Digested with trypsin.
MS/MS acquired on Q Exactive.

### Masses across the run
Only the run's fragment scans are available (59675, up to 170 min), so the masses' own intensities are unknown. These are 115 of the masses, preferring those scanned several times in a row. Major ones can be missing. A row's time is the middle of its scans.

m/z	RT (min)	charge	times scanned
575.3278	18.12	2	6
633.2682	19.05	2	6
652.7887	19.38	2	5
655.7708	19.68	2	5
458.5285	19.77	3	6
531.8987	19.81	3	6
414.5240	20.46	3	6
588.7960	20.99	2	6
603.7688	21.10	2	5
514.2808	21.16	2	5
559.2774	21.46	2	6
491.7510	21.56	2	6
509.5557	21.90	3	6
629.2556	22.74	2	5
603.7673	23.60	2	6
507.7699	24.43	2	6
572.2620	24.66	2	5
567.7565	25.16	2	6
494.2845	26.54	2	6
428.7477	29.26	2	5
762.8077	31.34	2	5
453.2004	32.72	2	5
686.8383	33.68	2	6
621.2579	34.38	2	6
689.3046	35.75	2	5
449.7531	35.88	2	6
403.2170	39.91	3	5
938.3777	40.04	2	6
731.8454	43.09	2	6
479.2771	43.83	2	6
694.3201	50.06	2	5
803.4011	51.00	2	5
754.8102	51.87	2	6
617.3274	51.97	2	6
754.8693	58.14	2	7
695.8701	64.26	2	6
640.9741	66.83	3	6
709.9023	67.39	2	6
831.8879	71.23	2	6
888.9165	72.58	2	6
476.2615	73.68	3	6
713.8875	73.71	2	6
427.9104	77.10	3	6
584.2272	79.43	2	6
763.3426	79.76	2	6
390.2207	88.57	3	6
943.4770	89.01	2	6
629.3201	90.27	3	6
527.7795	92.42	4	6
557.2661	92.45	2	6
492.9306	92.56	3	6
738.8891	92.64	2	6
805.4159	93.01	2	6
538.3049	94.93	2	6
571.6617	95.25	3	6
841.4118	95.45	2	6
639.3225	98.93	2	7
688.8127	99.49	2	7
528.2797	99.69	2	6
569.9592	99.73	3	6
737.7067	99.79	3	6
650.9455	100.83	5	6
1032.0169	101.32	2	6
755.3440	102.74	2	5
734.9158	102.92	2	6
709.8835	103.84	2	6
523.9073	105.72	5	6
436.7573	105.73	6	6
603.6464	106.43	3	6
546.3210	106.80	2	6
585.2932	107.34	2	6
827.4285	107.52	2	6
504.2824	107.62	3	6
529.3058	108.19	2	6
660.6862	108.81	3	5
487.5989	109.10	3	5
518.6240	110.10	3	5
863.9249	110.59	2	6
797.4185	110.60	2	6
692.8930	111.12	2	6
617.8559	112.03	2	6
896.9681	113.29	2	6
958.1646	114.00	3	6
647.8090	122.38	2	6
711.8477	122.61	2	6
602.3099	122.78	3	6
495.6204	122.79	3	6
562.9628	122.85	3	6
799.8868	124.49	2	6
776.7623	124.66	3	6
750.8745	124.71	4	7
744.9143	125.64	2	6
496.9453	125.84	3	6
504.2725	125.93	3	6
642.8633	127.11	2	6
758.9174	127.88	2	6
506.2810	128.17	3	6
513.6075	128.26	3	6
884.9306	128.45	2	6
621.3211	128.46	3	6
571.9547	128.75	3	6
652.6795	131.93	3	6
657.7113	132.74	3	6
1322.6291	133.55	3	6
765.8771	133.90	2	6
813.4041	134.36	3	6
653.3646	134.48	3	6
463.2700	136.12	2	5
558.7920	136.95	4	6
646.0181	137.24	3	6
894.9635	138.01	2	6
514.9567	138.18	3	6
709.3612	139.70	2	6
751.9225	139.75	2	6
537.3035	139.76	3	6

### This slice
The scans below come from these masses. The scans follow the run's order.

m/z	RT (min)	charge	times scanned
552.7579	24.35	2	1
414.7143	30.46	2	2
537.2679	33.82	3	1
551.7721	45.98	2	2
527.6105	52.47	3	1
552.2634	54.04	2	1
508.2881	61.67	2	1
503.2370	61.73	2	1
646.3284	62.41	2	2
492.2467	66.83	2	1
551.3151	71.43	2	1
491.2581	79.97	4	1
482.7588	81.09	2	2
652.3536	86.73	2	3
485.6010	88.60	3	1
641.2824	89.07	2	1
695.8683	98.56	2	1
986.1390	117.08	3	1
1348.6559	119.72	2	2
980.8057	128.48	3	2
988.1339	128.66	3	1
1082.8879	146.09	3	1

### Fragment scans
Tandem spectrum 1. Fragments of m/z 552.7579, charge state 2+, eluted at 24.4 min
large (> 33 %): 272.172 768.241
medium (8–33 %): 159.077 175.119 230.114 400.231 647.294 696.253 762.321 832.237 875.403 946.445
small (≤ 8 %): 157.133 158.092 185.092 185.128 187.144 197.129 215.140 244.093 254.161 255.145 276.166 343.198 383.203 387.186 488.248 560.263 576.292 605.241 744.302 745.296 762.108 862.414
Match: SAALDSC(+57.02)PQR
Reliability: 95%
Interpreted peaks:
157.133,int. AL-CO
158.092,y1-NH3
159.077,b2
175.119,y1
185.128,int. AL
230.114,b3
343.198,b4
383.203,y3-NH3
387.186,int. ALDS
400.231,y3
560.263,y4
647.294,y5
745.296,y6-NH3
762.321,y6
875.403,y7
946.445,y8

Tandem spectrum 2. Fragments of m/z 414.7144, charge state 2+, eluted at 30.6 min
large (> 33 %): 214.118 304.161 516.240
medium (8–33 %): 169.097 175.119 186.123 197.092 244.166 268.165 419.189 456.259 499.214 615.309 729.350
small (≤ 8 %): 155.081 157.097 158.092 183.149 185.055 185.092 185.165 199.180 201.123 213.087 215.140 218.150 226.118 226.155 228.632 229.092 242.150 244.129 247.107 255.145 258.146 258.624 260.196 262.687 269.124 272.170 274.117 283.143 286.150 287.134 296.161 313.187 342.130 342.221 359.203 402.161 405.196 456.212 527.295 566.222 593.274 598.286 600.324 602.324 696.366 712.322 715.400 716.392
Match: VNVPDER
Reliability: 99%
Interpreted peaks:
158.092,y1-NH3
175.119,y1
185.092,int. PD-CO
186.123,a2
197.092,b2-NH3
213.087,int. PD
214.118,b2
258.624,y4(2+)
286.150,y2-H2O
287.134,y2-NH3
296.161,b3-NH3
304.161,y2
313.187,b3
342.130,int. PDE
402.161,y3-NH3
419.189,y3
499.214,y4-NH3
516.240,y4
598.286,y5-NH3
615.309,y5
712.322,y6-NH3
729.350,y6

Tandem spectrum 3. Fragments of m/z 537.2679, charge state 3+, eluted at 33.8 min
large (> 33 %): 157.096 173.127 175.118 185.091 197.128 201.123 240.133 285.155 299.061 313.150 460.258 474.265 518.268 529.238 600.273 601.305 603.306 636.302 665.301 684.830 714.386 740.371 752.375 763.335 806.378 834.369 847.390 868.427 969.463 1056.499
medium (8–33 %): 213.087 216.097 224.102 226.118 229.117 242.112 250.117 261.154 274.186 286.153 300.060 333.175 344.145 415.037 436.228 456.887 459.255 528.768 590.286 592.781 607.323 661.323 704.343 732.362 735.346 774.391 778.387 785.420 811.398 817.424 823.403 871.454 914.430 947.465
Match: AAVPSGASTGAHEAVER
Reliability: 99%
Interpreted peaks:
175.118,y1
216.097,int. SGA
224.102,int. PSG-H2O
242.112,int. PSG
286.153,y2-H2O
313.150,int. PSGA
456.887,y14(3+)
474.265,y4
528.768,y10(2+)
592.781,y12(2+)
603.306,y5
636.302,y13(2+)
684.830,y14(2+)
740.371,y6
811.398,y7
868.427,y8
969.463,y9
1056.499,y10

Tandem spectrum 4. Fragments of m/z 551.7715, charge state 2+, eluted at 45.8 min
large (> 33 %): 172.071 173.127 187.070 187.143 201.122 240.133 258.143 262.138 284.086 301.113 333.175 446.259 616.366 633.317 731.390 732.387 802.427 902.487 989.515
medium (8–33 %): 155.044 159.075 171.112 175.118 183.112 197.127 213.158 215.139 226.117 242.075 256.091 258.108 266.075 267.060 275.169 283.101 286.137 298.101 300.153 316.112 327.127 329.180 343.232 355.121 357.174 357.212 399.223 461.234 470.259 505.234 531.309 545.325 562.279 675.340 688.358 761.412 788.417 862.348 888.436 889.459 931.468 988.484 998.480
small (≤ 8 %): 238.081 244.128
Match: NGEADAVLADK
Reliability: 99%
Interpreted peaks:
155.044,b2-NH3
172.071,b2
244.128,y2-H2O
258.108,int. GEA
262.138,y2
283.101,b3-H2O
284.086,b3-NH3
286.137,int. DAV
298.101,int. EAD-H2O
300.153,int. LAD
301.113,b3
316.112,int. EAD
333.175,y3
355.121,b4-NH3
357.174,int. ADAV
399.223,int. DAVL
446.259,y4
545.325,y5
616.366,y6
731.390,y7
802.427,y8
931.468,y9
988.484,y10

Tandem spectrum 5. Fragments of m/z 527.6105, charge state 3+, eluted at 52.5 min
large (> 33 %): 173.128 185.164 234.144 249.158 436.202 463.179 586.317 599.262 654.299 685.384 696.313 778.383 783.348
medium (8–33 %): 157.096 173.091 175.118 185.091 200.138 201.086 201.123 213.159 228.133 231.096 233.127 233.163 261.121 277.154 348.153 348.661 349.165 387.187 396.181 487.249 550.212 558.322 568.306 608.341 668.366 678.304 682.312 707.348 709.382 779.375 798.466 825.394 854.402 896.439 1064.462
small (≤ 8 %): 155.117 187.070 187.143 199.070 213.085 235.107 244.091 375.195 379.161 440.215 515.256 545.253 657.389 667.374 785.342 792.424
Match: KATEGVVISPYSDSK
Reliability: 99%
Interpreted peaks:
157.096,int. GV
173.091,int. AT
173.128,int. IS-CO
185.091,int. SP
185.164,int. VI-CO
187.070,int. EG
200.138,b2
201.123,int. IS
213.085,int. TE-H2O
213.159,int. VI
231.096,int. TE
233.127,int. PY-CO
234.144,y2
261.121,int. PY
348.153,int. SPY
348.661,y6(2+)
349.165,y3
387.187,int. TEGV
436.202,y4
463.179,int. PYSD
487.249,b5
550.212,int. PYSDS
558.322,a6
568.306,b6-H2O
586.317,b6
599.262,y5
657.389,a7
667.374,b7-H2O
668.366,b7-NH3
678.304,y6-H2O
685.384,b7
696.313,y6
783.348,y7
798.466,b8
896.439,y8

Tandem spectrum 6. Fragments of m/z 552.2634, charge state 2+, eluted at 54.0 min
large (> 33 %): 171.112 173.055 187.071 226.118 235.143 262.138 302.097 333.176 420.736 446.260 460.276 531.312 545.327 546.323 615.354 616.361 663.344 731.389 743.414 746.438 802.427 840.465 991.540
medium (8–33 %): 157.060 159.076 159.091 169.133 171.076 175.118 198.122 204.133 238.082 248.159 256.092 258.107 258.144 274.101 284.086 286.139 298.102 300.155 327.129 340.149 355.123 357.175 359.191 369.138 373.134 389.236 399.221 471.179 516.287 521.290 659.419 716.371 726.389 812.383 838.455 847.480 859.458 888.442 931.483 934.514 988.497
Compared with scan 4, the neutral mass is about 0.98 Da heavier. The peaks in common include that scan's y2, y3, y4, y5, y6, y7, y8 and y10. Shifted by that mass: that scan's b2 to 173.055, b3 to 302.097.
Match: N(+0.98)GEADAVLADK
Reliability: 99%
Interpreted peaks:
173.055,b2
258.107,int. GEA
262.138,y2
274.101,a3
284.086,b3-H2O
286.139,int. DAV
300.155,int. LAD
302.097,b3
333.176,y3
355.123,b4-H2O
357.175,int. ADAV
373.134,b4
399.221,int. DAVL
446.260,y4
545.327,y5
616.361,y6
731.389,y7
802.427,y8
988.497,y10

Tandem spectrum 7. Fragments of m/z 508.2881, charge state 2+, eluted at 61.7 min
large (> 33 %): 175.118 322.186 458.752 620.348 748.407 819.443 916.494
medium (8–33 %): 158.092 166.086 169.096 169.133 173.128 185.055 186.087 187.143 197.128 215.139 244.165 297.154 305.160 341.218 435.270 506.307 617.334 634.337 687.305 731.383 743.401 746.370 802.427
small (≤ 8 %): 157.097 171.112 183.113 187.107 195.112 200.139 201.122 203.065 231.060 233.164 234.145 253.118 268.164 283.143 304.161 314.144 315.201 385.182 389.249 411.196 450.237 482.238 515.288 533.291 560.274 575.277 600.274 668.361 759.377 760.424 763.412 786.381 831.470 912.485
Match: VPAQNAIFR
Reliability: 99%
Interpreted peaks:
158.092,y1-NH3
169.096,int. PA
169.133,a2
175.118,y1
186.087,int. NA
197.128,b2
268.164,b3
297.154,int. PAQ
305.160,y2-NH3
314.144,int. AQN
322.186,y2
385.182,int. AQNA
411.196,int. PAQN
435.270,y3
450.237,y8-NH3(2+)
458.752,y8(2+)
506.307,y4
620.348,y5
731.383,y6-NH3
748.407,y6
819.443,y7
916.494,y8

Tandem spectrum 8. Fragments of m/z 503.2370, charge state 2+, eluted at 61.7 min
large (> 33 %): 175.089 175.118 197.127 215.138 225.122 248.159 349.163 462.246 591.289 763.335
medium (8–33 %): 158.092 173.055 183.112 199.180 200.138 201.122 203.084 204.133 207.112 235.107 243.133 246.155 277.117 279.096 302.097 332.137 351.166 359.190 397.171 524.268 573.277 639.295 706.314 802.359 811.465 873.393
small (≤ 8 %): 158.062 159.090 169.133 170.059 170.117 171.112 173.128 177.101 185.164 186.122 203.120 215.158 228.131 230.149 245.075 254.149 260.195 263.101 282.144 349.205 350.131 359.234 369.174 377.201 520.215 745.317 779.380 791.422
Match: ELGDELCAR
Reliability: 99%
Interpreted peaks:
158.092,y1-NH3
171.112,int. LG
173.055,int. GD
175.118,y1
215.138,a2
225.122,b2-H2O
243.133,b2
245.075,int. DE
246.155,y2
282.144,b3-H2O
302.097,int. GDE
332.137,y3-NH3
349.163,y3
397.171,b4-H2O
462.246,y4
573.277,y5-H2O
591.289,y5
639.295,b6-H2O
706.314,y6
763.335,y7

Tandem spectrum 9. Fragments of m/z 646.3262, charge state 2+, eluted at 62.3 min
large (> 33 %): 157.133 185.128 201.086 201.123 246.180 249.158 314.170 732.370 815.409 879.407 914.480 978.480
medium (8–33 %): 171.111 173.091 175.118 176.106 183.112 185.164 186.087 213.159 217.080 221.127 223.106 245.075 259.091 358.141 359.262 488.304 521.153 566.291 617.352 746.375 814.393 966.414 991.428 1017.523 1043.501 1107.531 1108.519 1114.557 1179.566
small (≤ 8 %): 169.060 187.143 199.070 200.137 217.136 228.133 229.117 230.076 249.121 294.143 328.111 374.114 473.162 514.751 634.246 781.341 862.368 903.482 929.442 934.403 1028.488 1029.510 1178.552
Match: LAEVM(+15.99)DEEIVK
Reliability: 99%
Interpreted peaks:
157.133,a2
173.091,int. AE-CO
185.128,b2
185.164,int. IV-CO
201.086,int. AE
201.123,int. EV-CO
213.159,int. IV
217.080,int. DE-CO
229.117,int. EV
245.075,int. DE
246.180,y2
259.091,int. EE
314.170,b3
359.262,y3
374.114,int. DEE
488.304,y4
521.153,int. M(+15.99)DEE
617.352,y5
732.370,y6
815.409,y7-CH4SO
879.407,y7
914.480,y8-CH4SO
978.480,y8
1107.531,y9
1114.557,y10-CH4SO
1178.552,y10

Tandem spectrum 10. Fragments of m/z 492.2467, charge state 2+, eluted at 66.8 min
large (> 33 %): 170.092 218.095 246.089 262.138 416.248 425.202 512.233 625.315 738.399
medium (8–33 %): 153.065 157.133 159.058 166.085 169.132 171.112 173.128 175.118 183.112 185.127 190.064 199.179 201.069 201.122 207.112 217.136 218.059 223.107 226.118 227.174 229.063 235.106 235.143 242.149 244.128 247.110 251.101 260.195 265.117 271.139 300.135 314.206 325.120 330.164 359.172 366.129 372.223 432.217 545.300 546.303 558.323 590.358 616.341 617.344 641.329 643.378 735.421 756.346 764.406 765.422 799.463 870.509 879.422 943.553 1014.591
Match: NMLISYDK
Reliability: 98%
Interpreted peaks:
218.095,a2
229.063,b2-NH3
244.128,y2-H2O
246.089,b2
262.138,y2
314.206,int. LIS
359.172,b3
366.129,int. SYD
425.202,y3
512.233,y4
625.315,y5
738.399,y6

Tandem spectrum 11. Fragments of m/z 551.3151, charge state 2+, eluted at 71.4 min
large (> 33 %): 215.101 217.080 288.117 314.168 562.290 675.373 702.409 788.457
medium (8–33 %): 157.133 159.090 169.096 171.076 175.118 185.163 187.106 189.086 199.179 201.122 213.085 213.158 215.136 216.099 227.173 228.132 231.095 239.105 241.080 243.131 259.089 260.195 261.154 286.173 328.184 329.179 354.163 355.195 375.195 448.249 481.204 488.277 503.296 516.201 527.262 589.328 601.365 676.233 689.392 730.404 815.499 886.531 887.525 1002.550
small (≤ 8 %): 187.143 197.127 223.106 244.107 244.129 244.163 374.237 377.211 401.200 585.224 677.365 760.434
Match: VDVLLNATTR
Reliability: 99%
Interpreted peaks:
175.118,y1
187.106,a2
215.101,b2
286.173,a3
314.168,b3
328.184,int. DVL
377.211,y3
448.249,y4
562.290,y5
675.373,y6
788.457,y7
887.525,y8
1002.550,y9

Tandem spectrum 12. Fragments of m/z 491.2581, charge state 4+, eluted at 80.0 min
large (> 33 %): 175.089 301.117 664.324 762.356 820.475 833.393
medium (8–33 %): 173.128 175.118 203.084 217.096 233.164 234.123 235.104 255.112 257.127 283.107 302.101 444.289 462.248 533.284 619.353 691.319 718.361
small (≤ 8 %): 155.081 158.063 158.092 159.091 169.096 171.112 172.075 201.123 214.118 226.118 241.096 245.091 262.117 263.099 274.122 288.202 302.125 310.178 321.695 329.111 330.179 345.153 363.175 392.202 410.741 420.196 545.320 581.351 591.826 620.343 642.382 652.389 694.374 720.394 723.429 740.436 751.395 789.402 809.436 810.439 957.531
Match: NFTVNFGPQHPAAHGVLR
Reliability: 99%
Interpreted peaks:
158.092,y1-NH3
175.118,y1
234.123,a2
245.091,b2-NH3
262.117,b2
288.202,y2
345.153,b3-H2O
363.175,int. PQH
410.741,y8(2+)
420.196,int. GPQH
444.289,y4
533.284,int. PAAHGV
581.351,y5
591.826,y11(2+)
620.343,y12(2+)
652.389,y6
723.429,y7
762.356,b7-H2O
820.475,y8
957.531,y9

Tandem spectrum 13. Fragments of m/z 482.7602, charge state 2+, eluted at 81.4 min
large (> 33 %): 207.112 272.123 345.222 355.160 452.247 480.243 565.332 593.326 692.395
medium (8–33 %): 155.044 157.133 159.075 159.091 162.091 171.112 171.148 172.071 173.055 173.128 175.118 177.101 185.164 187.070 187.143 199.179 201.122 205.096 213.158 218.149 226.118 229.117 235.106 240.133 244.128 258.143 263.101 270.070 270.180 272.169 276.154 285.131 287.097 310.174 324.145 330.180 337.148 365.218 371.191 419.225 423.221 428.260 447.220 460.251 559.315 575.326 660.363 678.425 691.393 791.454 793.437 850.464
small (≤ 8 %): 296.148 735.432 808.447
Match: DGVVLGFEK via the M+1 peak
Reliability: 99%
Interpreted peaks:
155.044,b2-H2O
173.055,b2
244.128,a3
258.143,y2-H2O
270.180,int. VLG
272.123,b3
276.154,y2
371.191,b4
423.221,y3
447.220,int. LGFE
480.243,y4
593.326,y5
692.395,y6

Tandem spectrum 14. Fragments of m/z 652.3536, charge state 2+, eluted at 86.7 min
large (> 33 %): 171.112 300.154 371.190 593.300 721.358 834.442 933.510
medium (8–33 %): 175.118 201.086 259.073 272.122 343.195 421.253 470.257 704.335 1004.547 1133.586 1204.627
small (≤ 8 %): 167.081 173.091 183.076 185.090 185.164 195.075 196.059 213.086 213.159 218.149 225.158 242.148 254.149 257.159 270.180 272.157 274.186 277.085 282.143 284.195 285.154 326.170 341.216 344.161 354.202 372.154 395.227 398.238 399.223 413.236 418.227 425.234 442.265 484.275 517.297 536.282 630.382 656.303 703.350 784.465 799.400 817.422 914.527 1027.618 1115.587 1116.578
Match: VAEAVLQGDFVR
Reliability: 99%
Interpreted peaks:
171.112,b2
173.091,int. AE-CO
175.118,y1
183.076,int. AE-H2O
185.164,int. VL-CO
201.086,int. AE
213.159,int. VL
242.148,int. LQ
257.159,y2-NH3
272.122,int. AEA
272.157,a3
274.186,y2
282.143,b3-H2O
284.195,int. AVL
300.154,b3
341.216,int. VLQ
343.195,a4
371.190,b4
398.238,int. VLQG
413.236,int. EAVL
421.253,y3
442.265,a5
470.257,b5
536.282,y4
593.300,y5
703.350,y6-H2O
704.335,y6-NH3
721.358,y6
817.422,y7-NH3
834.442,y7
933.510,y8
1004.547,y9
1115.587,y10-H2O
1133.586,y10
1204.627,y11

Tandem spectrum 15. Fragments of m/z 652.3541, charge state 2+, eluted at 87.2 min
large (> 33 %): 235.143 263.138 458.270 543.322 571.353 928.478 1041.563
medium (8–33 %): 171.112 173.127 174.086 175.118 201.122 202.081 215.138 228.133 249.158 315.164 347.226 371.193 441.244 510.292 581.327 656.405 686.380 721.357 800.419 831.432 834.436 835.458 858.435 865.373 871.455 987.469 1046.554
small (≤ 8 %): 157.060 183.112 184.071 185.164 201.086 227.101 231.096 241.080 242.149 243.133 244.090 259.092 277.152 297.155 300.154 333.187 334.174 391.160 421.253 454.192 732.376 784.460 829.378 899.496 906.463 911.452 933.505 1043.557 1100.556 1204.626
Same precursor as scan 14. Recurring here: scan 14's b3, b4, y1, y3, y6, y7, y8 and y11.
Match: VAEAVLQGDFVR
Reliability: 90%
Interpreted peaks:
171.112,b2
175.118,y1
300.154,b3
371.193,b4
421.253,y3
721.357,y6
834.436,y7
933.505,y8
1204.626,y11

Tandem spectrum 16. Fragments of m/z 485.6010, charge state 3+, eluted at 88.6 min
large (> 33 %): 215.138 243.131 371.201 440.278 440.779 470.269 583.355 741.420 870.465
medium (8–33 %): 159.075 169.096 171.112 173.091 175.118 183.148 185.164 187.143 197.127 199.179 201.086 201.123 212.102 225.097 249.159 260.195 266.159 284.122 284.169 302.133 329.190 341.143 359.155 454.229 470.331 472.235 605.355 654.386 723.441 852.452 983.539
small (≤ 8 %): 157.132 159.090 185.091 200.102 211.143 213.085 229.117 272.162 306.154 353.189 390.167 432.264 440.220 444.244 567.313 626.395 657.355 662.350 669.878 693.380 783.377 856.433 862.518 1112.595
Match: LGTAEIESALVSHK
Reliability: 99%
Interpreted peaks:
171.112,b2
266.159,y2-H2O
272.162,b3
284.122,int. TAE-H2O
284.169,y2
302.133,int. TAE
353.189,y3-H2O
359.155,int. GTAE
371.201,y3
444.244,a5
454.229,b5-H2O
470.269,y4
472.235,b5
567.313,b6-H2O
583.355,y5
654.386,y6
662.350,y13-H2O(2+)
741.420,y7
783.377,b8-H2O
852.452,y8-H2O
870.465,y8
983.539,y9
1112.595,y10

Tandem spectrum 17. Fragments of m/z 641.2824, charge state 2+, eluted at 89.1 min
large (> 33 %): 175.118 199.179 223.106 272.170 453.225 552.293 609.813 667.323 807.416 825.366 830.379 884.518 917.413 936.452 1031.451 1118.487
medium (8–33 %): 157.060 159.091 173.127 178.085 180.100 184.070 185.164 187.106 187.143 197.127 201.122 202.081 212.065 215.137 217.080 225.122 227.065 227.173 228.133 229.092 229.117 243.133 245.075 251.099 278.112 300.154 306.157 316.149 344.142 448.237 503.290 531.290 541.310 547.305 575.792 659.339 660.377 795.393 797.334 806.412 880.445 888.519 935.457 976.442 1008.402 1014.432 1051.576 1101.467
Match: YSNSYDVFMR
Reliability: 99%
Interpreted peaks:
175.118,y1
223.106,a2
251.099,b2
306.157,y2
453.225,y3
552.293,y4
667.323,y5
830.379,y6
917.413,y7
1014.432,y8-NH3
1031.451,y8
1101.467,y9-NH3
1118.487,y9

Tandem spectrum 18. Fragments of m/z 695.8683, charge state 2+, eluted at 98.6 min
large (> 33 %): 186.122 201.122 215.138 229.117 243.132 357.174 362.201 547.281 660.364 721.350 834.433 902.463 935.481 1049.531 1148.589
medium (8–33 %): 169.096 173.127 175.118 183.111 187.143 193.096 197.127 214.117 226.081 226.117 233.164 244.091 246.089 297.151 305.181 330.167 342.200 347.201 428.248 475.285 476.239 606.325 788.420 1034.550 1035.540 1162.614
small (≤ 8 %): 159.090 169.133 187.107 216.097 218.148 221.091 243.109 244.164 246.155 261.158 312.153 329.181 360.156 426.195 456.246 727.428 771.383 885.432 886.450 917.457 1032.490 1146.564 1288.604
Match: LENVTIDMLGSAK
Reliability: 99%
Interpreted peaks:
186.122,int. NV-CO
201.122,y2-NH3
214.117,int. NV
215.138,a2
216.097,int. GSA
218.148,y2
226.081,int. EN-H2O
229.117,int. ID
243.132,b2
244.091,int. EN
305.181,y3
312.153,int. TID-H2O
329.181,a3
330.167,int. TID
357.174,b3
360.156,int. IDM
362.201,y4
428.248,a4
456.246,b4
475.285,y5
606.325,y6
721.350,y7
834.433,y8
935.481,y9
1034.550,y10
1148.589,y11

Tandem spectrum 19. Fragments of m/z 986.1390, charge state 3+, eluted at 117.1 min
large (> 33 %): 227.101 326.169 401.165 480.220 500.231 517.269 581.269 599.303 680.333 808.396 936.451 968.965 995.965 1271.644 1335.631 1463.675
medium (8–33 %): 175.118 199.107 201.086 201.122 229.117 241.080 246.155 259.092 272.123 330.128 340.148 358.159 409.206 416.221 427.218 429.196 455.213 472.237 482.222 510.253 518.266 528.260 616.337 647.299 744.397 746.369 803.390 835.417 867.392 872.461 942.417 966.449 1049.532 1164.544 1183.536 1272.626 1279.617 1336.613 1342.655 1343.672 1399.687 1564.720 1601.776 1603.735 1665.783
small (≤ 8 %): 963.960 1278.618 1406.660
Match: AAEEVVFGYPEVTTGAGNDLQQVTSM(+15.99)AR
Reliability: 99%
Interpreted peaks:
175.118,y1
199.107,int. PE-CO
201.086,int. AE
201.122,int. VT
227.101,int. PE
229.117,int. EV
241.080,int. EE-H2O
246.155,y2
259.092,int. EE
272.123,b3
326.169,int. PEV
330.128,int. AEE
340.148,int. EEV-H2O
358.159,int. EEV
401.165,b4
416.221,y4-CH4SO
427.218,int. PEVT
429.196,int. AEEV
472.237,a5
480.220,y4
482.222,b5-H2O
500.231,b5
517.269,y5-CH4SO
528.260,int. PEVTT
581.269,y5
599.303,b6
616.337,y6-CH4SO
680.333,y6
744.397,y7-CH4SO
746.369,b7
803.390,b8
808.396,y7
936.451,y8
966.449,b9
995.965,y19(2+)
1049.532,y9
1164.544,y10
1278.618,y11
1279.617,y11 iso1
1335.631,y12
1342.655,y13-CH4SO
1399.687,y14-CH4SO
1406.660,y13
1463.675,y14
1564.720,y15
1601.776,y16-CH4SO
1603.735,b16-H2O
1665.783,y16

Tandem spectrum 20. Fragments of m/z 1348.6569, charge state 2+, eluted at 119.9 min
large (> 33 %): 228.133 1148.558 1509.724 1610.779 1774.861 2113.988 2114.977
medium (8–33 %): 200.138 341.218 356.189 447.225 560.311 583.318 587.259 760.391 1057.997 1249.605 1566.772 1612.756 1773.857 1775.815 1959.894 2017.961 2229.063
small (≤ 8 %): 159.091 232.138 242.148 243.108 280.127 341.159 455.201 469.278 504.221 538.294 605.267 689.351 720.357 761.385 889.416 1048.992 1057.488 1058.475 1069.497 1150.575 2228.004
Match: NIIQNPGWYTPYTPYQAEISQGR
Reliability: 99%
Interpreted peaks:
159.091,imm(W)
200.138,a2
228.133,b2
232.138,y2
242.148,int. IQ
243.108,int. QN
341.159,int. PGW
341.218,b3
356.189,int. IQN
447.225,y4
455.201,int. NPGW
469.278,b4
504.221,int. PGWY
560.311,y5
583.318,b5
605.267,int. PGWYT
689.351,y6
720.357,b7-NH3
760.391,y7
1048.992,y18-NH3(2+)
1057.488,y18(2+)
1069.497,b9-NH3
1148.558,y10
1249.605,y11
1509.724,y13
1610.779,y14
1773.857,y15
1774.861,y15 iso1
1959.894,y16
2113.988,y18
2114.977,y18 iso1
2228.004,y19

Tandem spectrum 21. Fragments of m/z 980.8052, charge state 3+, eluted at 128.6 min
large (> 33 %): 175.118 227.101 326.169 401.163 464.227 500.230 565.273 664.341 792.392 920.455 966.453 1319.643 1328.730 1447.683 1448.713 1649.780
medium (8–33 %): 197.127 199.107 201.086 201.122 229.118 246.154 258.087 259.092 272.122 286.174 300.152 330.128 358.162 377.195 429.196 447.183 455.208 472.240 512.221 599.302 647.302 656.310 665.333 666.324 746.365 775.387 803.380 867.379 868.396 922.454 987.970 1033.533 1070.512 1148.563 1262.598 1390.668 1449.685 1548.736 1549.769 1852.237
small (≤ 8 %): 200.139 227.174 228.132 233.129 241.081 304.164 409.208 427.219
Compared with scan 19, the neutral mass is about 16.00 Da lighter. The peaks in common include scan 19's b4, b5, b6, b7, b8, b9, y1 and y2. Shifted by that mass: that scan's y4 to 464.227, y5 to 565.273, y6 to 664.341, y7 to 792.392, y8 to 920.455.
Match: AAEEVVFGYPEVTTGAGNDLQQVTSMAR
Reliability: 99%
Interpreted peaks:
175.118,y1
199.107,int. PE-CO
200.139,int. QV-CO
201.086,int. AE
201.122,int. VT
227.101,int. PE
228.132,int. QV
229.118,int. EV
241.081,int. EE-H2O
246.154,y2
259.092,int. EE
272.122,b3
304.164,int. VFG
326.169,int. PEV
330.128,int. AEE
377.195,y3
401.163,b4
427.219,int. PEVT
429.196,int. AEEV
447.183,int. GYPE
464.227,y4
472.240,a5
500.230,b5
565.273,y5
599.302,b6
647.302,y6-NH3
664.341,y6
746.365,b7
792.392,y7
803.380,b8
920.455,y8
966.453,b9
987.970,y19(2+)
1033.533,y9
1148.563,y10
1262.598,y11
1319.643,y12
1390.668,y13
1447.683,y14
1548.736,y15
1649.780,y16

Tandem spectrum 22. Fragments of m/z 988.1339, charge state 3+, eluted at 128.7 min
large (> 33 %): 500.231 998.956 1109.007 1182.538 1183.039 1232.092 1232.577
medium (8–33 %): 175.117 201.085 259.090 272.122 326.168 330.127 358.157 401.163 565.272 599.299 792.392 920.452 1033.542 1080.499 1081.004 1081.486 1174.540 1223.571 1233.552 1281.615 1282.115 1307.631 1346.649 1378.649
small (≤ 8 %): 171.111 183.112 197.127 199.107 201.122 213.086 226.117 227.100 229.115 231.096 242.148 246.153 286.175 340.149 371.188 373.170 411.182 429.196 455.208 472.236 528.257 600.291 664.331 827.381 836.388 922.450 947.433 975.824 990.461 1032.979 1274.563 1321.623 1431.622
Compared with scan 21, the neutral mass is about 21.99 Da heavier. The peaks in common include that scan's b6, y1, y2, y5, y6, y7, y8 and y9. Moved by the same mass, divided by the ion's charge: scan 21's y19(2+) to 998.956.
Match: AAEEVVFGYPEVTTGAGNDLQQVTSMAR with a sodium ion in place of a proton (+21.982 Da); the site is not settled
Reliability: 90%
Interpreted peaks:
175.117,y1
183.112,int. VT-H2O
199.107,int. PE-CO
201.085,int. AE
201.122,int. VT
227.100,int. PE
229.115,int. EV
231.096,int. EE-CO
242.148,int. LQ
246.153,y2
259.090,int. EE
272.122,b3
326.168,int. PEV
330.127,int. AEE
340.149,int. EEV-H2O
358.157,int. EEV
373.170,a4
401.163,b4
429.196,int. AEEV
472.236,a5
500.231,b5
565.272,y5
599.299,b6
664.331,y6
792.392,y7
827.381,y16-H2O(2+)
836.388,y16(2+)
920.452,y8
990.461,y19-NH3(2+)
998.956,y19(2+)
1033.542,y9
1080.499,y20(2+)
1081.004,y20(2+) iso1
1109.007,y21(2+)
1174.540,b11-H2O
1182.538,y22(2+)
1183.039,y22(2+) iso1
1223.571,y23-NH3(2+)
1232.092,y23(2+)
1281.615,y24(2+)
1282.115,y24(2+) iso1

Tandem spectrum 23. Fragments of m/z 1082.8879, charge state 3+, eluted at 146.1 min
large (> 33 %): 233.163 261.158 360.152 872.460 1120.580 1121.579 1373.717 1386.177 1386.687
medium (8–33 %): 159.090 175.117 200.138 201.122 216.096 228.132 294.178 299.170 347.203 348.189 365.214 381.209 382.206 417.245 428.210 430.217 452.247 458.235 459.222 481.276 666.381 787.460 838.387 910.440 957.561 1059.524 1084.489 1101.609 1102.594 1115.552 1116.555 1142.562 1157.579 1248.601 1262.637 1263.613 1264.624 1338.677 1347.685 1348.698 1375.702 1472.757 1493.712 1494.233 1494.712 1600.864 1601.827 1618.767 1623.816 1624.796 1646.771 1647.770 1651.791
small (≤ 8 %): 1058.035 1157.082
Match: unidentified

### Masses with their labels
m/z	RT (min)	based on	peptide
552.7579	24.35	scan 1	SAALDSC(+57.02)PQR
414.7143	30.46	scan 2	VNVPDER
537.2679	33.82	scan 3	AAVPSGASTGAHEAVER
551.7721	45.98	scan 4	NGEADAVLADK
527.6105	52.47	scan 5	KATEGVVISPYSDSK
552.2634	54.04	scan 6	N(+0.98)GEADAVLADK
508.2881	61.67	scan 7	VPAQNAIFR
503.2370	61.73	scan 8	ELGDELCAR
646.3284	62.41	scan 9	LAEVM(+15.99)DEEIVK
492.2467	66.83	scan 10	NMLISYDK
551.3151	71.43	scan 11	VDVLLNATTR
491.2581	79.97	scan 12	NFTVNFGPQHPAAHGVLR
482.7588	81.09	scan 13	DGVVLGFEK via the M+1 peak
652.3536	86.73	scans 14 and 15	VAEAVLQGDFVR
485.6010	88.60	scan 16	LGTAEIESALVSHK
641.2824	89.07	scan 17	YSNSYDVFMR
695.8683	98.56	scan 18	LENVTIDMLGSAK
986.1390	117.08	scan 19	AAEEVVFGYPEVTTGAGNDLQQVTSM(+15.99)AR
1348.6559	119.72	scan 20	NIIQNPGWYTPYTPYQAEISQGR
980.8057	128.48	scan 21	AAEEVVFGYPEVTTGAGNDLQQVTSMAR
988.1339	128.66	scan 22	AAEEVVFGYPEVTTGAGNDLQQVTSMAR and a sodium ion in place of a proton (+21.982 Da), position not fixed by the fragments
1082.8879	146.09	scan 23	unknown